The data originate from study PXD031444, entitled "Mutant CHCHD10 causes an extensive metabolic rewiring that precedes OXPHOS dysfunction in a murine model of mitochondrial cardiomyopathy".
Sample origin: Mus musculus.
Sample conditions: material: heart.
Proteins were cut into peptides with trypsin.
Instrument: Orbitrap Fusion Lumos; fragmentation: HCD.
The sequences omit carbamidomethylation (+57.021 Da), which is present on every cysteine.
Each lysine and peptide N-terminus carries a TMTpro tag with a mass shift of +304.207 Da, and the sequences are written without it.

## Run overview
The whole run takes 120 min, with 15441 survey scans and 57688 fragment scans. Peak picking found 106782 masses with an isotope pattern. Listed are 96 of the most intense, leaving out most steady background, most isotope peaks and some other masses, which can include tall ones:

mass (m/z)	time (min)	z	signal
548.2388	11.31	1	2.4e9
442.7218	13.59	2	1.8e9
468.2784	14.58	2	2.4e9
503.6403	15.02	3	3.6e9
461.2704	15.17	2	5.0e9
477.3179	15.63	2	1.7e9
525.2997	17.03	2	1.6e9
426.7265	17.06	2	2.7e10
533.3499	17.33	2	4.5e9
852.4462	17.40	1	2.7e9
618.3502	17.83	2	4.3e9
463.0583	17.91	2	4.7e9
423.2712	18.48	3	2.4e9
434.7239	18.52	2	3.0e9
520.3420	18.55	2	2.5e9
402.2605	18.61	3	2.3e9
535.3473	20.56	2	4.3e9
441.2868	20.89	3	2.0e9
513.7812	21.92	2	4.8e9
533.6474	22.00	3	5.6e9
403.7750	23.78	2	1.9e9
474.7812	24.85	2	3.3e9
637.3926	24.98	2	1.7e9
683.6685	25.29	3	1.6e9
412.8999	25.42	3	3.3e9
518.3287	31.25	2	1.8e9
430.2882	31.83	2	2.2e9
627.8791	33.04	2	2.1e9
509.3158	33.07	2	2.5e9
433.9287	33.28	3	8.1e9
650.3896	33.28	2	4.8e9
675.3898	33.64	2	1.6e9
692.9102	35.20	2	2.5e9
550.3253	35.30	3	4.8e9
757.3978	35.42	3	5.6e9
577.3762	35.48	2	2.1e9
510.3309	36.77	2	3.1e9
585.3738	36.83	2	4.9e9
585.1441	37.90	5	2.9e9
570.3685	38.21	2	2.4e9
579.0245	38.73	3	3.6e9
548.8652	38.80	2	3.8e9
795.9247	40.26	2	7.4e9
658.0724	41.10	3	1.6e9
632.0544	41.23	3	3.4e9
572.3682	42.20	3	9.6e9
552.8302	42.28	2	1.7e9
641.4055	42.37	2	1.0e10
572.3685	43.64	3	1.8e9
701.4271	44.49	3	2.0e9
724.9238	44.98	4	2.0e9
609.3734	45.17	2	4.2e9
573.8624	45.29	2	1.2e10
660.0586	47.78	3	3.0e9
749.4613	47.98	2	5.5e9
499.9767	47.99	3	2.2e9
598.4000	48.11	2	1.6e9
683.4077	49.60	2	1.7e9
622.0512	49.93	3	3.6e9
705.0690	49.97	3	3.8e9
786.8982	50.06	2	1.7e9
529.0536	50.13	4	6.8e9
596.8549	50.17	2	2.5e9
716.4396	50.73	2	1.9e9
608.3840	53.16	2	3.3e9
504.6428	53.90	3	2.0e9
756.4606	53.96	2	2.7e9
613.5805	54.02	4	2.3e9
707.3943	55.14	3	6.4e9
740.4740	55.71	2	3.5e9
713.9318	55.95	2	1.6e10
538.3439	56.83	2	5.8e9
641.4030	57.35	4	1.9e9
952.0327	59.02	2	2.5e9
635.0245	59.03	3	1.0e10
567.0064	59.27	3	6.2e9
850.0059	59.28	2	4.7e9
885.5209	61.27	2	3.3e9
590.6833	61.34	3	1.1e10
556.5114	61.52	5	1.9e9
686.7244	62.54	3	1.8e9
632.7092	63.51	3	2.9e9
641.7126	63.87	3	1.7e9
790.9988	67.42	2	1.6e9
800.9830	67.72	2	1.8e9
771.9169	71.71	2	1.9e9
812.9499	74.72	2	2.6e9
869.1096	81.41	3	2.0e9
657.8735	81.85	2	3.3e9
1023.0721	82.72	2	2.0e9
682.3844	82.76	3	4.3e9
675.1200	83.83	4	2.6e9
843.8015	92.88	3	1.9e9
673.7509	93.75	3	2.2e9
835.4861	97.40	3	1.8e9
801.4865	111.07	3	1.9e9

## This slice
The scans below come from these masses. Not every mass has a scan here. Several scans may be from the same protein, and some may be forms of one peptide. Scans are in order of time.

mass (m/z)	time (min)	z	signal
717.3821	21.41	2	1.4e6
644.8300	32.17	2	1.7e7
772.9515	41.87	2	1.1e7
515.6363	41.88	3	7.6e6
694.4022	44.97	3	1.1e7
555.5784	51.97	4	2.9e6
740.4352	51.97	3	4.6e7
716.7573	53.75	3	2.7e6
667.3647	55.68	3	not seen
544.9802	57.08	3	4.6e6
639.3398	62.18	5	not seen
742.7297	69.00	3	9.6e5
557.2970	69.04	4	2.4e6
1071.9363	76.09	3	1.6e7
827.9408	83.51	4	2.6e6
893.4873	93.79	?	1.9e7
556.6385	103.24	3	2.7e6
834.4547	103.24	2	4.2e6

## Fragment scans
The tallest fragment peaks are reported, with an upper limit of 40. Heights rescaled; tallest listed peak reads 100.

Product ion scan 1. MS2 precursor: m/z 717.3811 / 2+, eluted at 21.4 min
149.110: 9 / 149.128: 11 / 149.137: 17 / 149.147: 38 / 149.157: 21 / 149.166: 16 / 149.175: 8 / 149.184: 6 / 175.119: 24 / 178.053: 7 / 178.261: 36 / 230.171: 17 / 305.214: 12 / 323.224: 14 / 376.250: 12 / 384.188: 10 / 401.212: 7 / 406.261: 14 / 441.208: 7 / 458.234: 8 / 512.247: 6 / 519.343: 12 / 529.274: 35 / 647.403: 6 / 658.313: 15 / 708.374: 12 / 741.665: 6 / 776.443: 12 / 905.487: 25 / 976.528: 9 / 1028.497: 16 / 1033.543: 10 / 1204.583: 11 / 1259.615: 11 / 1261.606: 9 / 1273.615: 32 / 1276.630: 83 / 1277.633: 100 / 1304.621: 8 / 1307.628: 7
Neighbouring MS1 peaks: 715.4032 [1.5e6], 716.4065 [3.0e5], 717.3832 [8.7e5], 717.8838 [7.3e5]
Matched peaks:
- 175.119: y1
- 305.214: whole tag
- 384.188: y3-NH3
- 401.212: y3
- 406.261: b1
- 441.208: y4-NH3
- 458.234: y4
- 512.247: y5-NH3
- 519.343: b2
- 529.274: y5
- 647.403: b3
- 658.313: y6
- 708.374: precursor-H2O++
- 776.443: b4
- 905.487: b5
- 976.528: b6
- 1028.497: y9
- 1033.543: b7
Call: TLQEEAGPER
Confidence in the match: firm, 99%
Protein: von Willebrand factor A domain-containing protein 1 (Vwa1, Q8R2Z5)

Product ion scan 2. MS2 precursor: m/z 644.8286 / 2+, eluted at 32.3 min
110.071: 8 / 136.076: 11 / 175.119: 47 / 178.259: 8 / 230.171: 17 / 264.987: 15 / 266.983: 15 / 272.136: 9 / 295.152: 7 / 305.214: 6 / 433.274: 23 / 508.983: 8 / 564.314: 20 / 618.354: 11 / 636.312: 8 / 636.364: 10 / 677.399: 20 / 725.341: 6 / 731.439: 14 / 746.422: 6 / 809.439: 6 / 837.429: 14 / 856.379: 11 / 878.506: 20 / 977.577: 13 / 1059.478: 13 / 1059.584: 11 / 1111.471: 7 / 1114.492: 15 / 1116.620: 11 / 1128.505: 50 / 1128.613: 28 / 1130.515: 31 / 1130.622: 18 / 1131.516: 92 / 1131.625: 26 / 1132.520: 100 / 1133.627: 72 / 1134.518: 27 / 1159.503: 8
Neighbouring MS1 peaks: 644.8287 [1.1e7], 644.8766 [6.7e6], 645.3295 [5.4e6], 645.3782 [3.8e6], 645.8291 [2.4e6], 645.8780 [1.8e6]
Matched peaks:
- 136.076: immonium Y
- 175.119: y1
- 272.136: y2-NH3
- 305.214: whole tag
- 433.274: b1
- 564.314: b2
- 636.312: precursor-NH3++
- 677.399: b3
- 725.341: y5
- 809.439: a4
- 837.429: b4
- 856.379: y6
Call: QMLCYNR
Confidence in the match: firm, 99%
Protein: Mitochondrial-processing peptidase subunit beta (Pmpcb, Q9CXT8)

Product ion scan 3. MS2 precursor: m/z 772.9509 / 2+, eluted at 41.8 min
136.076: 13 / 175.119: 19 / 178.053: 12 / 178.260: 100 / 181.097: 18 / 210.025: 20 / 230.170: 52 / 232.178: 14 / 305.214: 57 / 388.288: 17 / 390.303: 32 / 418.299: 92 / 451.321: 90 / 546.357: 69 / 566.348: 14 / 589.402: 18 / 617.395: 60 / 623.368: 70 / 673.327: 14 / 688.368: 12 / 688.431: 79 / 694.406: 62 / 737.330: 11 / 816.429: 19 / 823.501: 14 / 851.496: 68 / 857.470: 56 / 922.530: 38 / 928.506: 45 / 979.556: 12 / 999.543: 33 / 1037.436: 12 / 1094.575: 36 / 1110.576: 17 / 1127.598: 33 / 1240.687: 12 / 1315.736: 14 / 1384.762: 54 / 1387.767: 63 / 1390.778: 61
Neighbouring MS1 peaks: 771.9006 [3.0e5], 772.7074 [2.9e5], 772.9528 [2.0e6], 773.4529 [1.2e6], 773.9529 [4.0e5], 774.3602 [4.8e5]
Matched peaks:
- 136.076: immonium Y
- 305.214: whole tag
- 390.303: a1
- 418.299: b1
- 451.321: y1
- 546.357: b2
- 566.348: y2
- 589.402: a3
- 617.395: b3
- 623.368: y3
- 688.431: b4
- 694.406: y4
- 823.501: a5
- 851.496: b5
- 857.470: y5
- 922.530: b6
- 928.506: y6
- 979.556: b7
- 999.543: y7
- 1094.575: b8
- 1110.576: y8-NH3
- 1127.598: y8
Call: LQAAYAGDK
Confidence in the match: firm, 99%
Protein: Spectrin beta chain, non-erythrocytic 1 (Sptbn1, Q62261)

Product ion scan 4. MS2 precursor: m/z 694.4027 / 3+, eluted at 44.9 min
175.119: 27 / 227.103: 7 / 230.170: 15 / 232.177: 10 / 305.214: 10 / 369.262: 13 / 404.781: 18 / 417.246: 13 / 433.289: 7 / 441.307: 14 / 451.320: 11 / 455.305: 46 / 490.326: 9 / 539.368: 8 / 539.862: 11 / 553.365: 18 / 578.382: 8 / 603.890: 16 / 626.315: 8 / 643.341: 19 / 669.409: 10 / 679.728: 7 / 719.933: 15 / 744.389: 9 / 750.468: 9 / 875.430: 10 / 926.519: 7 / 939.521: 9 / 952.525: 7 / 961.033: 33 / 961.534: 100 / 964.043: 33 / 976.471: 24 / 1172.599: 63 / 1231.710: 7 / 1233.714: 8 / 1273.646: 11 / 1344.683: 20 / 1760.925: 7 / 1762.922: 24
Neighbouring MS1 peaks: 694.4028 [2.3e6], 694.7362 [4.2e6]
Matched peaks:
- 305.214: whole tag
- 369.262: b1++
- 404.781: b2++
- 451.320: y1
- 1273.646: y8
- 1344.683: y9
Call: KASYSHNFSK
Confidence in the match: speculative, 30%
Protein: Protein mono-ADP-ribosyltransferase TIPARP (Tiparp, Q8C1B2), if the peptide is right

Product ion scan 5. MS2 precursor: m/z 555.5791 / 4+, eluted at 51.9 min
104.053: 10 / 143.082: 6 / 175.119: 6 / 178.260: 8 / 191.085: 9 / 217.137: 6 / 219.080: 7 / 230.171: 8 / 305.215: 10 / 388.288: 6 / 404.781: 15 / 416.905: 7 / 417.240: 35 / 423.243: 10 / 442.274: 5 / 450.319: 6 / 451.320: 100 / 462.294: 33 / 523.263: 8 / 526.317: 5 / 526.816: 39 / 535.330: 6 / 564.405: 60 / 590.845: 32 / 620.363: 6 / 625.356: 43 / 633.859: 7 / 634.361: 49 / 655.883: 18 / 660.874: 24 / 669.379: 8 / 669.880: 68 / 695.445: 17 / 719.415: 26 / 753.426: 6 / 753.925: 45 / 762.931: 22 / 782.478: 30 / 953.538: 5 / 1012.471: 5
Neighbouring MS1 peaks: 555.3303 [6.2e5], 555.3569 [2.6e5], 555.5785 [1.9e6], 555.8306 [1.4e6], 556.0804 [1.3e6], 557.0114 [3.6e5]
Matched peaks:
- 104.053: immonium M
- 191.085: internal-SM-CO
- 219.080: internal-SM
- 305.215: whole tag
- 404.781: b2++
- 451.320: y1
- 462.294: b3++
- 526.816: b4++
- 564.405: y2
- 590.845: b5++
- 625.356: b6-H2O++
- 634.361: b6++
- 660.874: b7-H2O++
- 669.880: b7++
- 695.445: y3
- 719.415: b8++
- 753.925: b9-H2O++
- 762.931: b9++
- 782.478: y4
Call: AKDEQSAVSMLK
Confidence in the match: firm, 99%
Protein: Spectrin beta chain, non-erythrocytic 1 (Sptbn1, Q62261)

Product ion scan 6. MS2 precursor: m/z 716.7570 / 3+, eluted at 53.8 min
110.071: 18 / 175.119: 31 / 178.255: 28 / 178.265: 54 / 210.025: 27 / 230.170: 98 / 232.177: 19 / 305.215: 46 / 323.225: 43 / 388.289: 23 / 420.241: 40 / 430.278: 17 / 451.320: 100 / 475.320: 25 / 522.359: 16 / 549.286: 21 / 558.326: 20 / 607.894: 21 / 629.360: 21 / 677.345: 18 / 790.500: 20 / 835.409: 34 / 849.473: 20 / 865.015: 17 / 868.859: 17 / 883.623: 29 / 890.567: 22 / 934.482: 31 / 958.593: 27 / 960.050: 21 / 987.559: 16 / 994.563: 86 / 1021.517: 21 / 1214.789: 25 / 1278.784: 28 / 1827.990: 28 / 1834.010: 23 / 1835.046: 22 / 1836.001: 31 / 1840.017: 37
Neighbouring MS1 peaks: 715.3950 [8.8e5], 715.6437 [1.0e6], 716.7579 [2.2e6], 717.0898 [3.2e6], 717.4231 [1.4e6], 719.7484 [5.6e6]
Matched peaks:
- 305.215: whole tag
- 420.241: b1
- 451.320: y1
- 549.286: b2
- 607.894: y5++
- 677.345: b3
- 835.409: b5
- 849.473: b10++
- 865.015: y10++
- 883.623: y2
- 934.482: b6
- 1021.517: b7
- 1214.789: y5
Call: DEQSAVSMLKK
Confidence in the match: firm, 99%
Protein: Spectrin beta chain, non-erythrocytic 1 (Sptbn1, Q62261)

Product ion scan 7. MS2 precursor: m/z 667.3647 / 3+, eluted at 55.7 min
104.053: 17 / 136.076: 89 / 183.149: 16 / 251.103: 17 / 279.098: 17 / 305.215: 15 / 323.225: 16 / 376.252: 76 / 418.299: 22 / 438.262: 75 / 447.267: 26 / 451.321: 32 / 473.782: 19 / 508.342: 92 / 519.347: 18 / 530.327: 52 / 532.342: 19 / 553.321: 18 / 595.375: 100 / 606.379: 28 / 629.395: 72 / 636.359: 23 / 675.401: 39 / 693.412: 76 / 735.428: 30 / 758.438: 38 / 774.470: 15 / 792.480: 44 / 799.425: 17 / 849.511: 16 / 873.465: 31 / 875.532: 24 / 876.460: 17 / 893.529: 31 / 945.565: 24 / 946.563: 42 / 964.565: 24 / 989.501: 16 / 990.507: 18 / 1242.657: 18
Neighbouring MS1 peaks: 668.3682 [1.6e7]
Matched peaks:
- 136.076: immonium Y
- 251.103: internal-YS
- 279.098: internal-YD
- 305.215: whole tag
- 418.299: b1
- 451.321: y1
- 508.342: y2
- 519.347: b2
- 595.375: y3
- 606.379: b3
- 675.401: b4-H2O
- 693.412: b4
- 758.438: y4
- 774.470: b5-H2O
- 792.480: b5
- 873.465: y5
- 893.529: b6
- 946.563: b7-H2O
- 964.565: b7
- 1242.657: b9
Call: LTSSVTAYDYSGK
Confidence in the match: firm, 99%
Protein: Cytochrome c oxidase subunit 7A2-like, mitochondrial (Cox7a2l, Q61387)
Likely interfering peptide: APGVMDNPLVM[+15.9949]HQLR/3 at m/z 666.69, with b3 530.327, y4 553.321, b4 629.395, y6 799.425, b7 989.501

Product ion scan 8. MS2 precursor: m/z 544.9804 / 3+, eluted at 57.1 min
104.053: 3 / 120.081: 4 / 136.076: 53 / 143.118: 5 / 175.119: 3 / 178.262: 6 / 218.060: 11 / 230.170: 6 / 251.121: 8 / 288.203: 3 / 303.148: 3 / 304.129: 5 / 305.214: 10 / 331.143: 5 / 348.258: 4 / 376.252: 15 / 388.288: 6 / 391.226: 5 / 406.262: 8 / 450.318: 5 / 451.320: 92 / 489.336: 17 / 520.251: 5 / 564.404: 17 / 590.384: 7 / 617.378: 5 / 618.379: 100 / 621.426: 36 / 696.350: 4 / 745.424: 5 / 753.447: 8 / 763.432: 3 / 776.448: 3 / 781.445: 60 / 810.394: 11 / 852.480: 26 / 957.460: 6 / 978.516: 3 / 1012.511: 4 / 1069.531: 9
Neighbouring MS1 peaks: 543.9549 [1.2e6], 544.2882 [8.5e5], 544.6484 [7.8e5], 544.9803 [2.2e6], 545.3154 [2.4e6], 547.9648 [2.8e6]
Matched peaks:
- 136.076: immonium Y
- 218.060: internal-CG
- 305.214: whole tag
- 331.143: internal-CGI
- 348.258: a1
- 376.252: b1
- 451.320: y1
- 489.336: b2
- 564.404: y2
- 590.384: a3
- 618.379: b3
- 621.426: y3
- 753.447: a4
- 763.432: b4-H2O
- 781.445: b4
- 852.480: b5
- 1012.511: b6
- 1069.531: b7
Call: ALEYACGIK
Confidence in the match: firm, 99%
Protein: Phospholysine phosphohistidine inorganic pyrophosphate phosphatase (Lhpp, Q9D7I5)

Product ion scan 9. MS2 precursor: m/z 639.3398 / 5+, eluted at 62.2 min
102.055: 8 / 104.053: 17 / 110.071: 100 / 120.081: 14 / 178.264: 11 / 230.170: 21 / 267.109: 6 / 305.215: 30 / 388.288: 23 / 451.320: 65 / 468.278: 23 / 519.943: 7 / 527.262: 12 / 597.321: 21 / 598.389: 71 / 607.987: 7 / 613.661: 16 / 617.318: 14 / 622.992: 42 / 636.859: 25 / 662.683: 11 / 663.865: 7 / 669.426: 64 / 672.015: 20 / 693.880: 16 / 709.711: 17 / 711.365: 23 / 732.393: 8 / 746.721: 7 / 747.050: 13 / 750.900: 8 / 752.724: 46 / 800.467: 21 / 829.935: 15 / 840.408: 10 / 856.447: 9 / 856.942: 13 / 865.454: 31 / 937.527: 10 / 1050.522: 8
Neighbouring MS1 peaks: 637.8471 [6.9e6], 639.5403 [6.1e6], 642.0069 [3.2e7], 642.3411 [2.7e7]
Matched peaks:
- 102.055: immonium E
- 104.053: immonium M
- 110.071: immonium H
- 120.081: immonium F
- 267.109: internal-EH
- 305.215: whole tag
- 451.320: y1
- 468.278: b1
- 527.262: internal-HFLE
- 597.321: b2
- 598.389: y2
- 622.992: b11+++
- 636.859: b5++
- 663.865: y8++
- 669.426: y3
- 672.015: b12+++
- 693.880: b6++
- 709.711: b13+++
- 711.365: b3
- 732.393: y9++
- 750.900: b7++
- 752.724: b14+++
- 800.467: y4
- 829.935: b9++
- 840.408: b4
- 856.447: b10-H2O++
- 856.942: b10-NH3++
- 865.454: b10++
- 937.527: y5
Call: YENEKNNGTAHFLEHMAFK
Confidence in the match: firm, 99%
Protein: Mitochondrial-processing peptidase subunit beta (Pmpcb, Q9CXT8)

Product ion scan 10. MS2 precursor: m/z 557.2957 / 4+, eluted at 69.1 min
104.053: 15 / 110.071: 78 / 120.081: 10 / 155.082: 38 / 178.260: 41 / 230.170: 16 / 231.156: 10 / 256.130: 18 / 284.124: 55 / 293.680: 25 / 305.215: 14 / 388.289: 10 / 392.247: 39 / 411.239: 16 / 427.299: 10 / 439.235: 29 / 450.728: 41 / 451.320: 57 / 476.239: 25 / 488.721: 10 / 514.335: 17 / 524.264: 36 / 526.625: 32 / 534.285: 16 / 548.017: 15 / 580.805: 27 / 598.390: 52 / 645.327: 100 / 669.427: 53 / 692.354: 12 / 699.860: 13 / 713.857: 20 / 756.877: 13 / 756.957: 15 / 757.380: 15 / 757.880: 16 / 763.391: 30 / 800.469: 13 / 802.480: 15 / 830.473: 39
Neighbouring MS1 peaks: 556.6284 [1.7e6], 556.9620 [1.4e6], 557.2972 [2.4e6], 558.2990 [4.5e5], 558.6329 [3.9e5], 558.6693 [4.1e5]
Against scan 9, this peptide measures about 966.51 Da lighter. Recurring here: scan 9's y1, y2, y3 and y4.
Matched peaks:
- 104.053: immonium M
- 110.071: immonium H
- 120.081: immonium F
- 305.215: whole tag
- 450.728: b6++
- 451.320: y1
- 476.239: b10+++
- 524.264: b7++
- 534.285: b2
- 580.805: b8++
- 598.390: y2
- 645.327: b9++
- 669.427: y3
- 692.354: b4
- 713.857: b10++
- 763.391: b5
- 800.469: y4
Call: NN[+0.9840]GTAHFLEHMAFK
Confidence in the match: good, 85%
Not ruled out: N[+0.9840]NGTAHFLEHMAFK [speculative, 10%]
Too few site-determining ions to place the modification firmly.
Protein: Mitochondrial-processing peptidase subunit beta (Pmpcb, Q9CXT8)

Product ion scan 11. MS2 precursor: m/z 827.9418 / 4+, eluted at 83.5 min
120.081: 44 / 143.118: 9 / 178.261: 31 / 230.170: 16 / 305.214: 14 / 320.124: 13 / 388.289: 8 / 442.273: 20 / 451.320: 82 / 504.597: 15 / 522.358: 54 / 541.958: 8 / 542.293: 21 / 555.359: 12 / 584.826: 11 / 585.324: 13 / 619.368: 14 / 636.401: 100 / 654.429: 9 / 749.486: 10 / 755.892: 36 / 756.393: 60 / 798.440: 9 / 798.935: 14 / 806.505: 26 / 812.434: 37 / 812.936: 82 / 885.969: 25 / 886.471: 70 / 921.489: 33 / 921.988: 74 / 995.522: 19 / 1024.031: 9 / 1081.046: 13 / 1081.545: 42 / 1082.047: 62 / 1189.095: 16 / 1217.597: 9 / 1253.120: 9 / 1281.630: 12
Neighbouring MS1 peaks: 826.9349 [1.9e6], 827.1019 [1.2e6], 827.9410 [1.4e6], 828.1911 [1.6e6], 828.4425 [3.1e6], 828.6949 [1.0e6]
Matched peaks:
- 120.081: immonium F
- 305.214: whole tag
- 320.124: internal-FGD
- 442.273: b1
- 451.320: y1
- 522.358: y2
- 541.958: b12+++
- 555.359: b2
- 584.826: b8++
- 585.324: b8++ 13C
- 619.368: y3-NH3
- 636.401: y3
- 654.429: b3
- 749.486: y4
- 755.892: b11++
- 756.393: b11++ 13C
- 806.505: y5
- 812.434: b12++
- 885.969: b13++
- 921.489: b14++
- 1081.046: b17++
Call: HLVGGERDPMNLFAFGDVDGAGINAK
Confidence in the match: firm, 99%
Protein: NHL repeat-containing protein 2 (Nhlrc2, Q8BZW8)

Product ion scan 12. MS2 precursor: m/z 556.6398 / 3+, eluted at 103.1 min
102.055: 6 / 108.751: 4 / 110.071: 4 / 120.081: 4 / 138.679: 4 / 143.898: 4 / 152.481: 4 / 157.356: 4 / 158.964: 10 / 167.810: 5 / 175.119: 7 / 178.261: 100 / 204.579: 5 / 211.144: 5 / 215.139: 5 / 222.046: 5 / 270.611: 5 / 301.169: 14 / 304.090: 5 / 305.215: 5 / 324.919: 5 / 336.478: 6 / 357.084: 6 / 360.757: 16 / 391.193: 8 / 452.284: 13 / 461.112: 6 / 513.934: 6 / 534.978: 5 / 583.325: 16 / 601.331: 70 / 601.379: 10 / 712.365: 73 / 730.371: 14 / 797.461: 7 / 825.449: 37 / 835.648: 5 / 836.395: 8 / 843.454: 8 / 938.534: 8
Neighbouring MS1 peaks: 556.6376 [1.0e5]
Matched peaks:
- 102.055: immonium E
- 120.081: immonium F
- 175.119: y1
- 211.144: internal-PL
- 301.169: y5++
- 305.215: whole tag
- 391.193: y3
- 452.284: b1
- 583.325: b2
- 601.331: y5
- 712.365: b3
- 730.371: y6
- 825.449: b4
- 843.454: y7
- 938.534: b5
Call: FMELLEPLSER
Confidence in the match: firm, 99%
Protein: Spectrin beta chain, non-erythrocytic 1 (Sptbn1, Q62261)

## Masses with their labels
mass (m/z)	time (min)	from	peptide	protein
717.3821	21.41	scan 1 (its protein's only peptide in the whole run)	TLQEEAGPER	Vwa1 (rests on one peptide)
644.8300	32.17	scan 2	QMLCYNR	Pmpcb
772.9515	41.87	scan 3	LQAAYAGDK	Sptbn1
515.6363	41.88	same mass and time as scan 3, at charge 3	LQAAYAGDK	Sptbn1
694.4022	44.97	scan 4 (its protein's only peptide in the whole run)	KASYSHNFSK (only a guess)	Tiparp, if the peptide is right (rests on one peptide)
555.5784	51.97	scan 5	AKDEQSAVSMLK	Sptbn1
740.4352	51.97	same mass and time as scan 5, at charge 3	AKDEQSAVSMLK	Sptbn1
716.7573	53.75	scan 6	DEQSAVSMLKK	Sptbn1
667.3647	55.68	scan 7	LTSSVTAYDYSGK	Cox7a2l
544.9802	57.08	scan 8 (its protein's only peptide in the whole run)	ALEYACGIK	Lhpp (rests on one peptide)
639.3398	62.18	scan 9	YENEKNNGTAHFLEHMAFK	Pmpcb
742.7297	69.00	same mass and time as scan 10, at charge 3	NN[+0.9840]GTAHFLEHMAFK (site uncertain)	Pmpcb
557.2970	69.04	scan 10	NN[+0.9840]GTAHFLEHMAFK (site uncertain)	Pmpcb
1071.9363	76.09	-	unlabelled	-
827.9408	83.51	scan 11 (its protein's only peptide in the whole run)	HLVGGERDPMNLFAFGDVDGAGINAK	Nhlrc2 (rests on one peptide)
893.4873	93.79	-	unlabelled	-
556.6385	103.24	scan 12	FMELLEPLSER	Sptbn1
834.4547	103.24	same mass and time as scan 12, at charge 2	FMELLEPLSER	Sptbn1

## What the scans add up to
- Scans 2, 9 and 10: 3 peptides of Mitochondrial-processing peptidase subunit beta (Pmpcb, Q9CXT8). These scans cover residues 91-109 and 425-431 of its 489 residues.
- Scans 3, 5, 6 and 12: 4 peptides of Spectrin beta chain, non-erythrocytic 1 (Sptbn1, Q62261). These scans cover residues 1467-1477, 1621-1633 and 1870-1878 of its 2363 residues.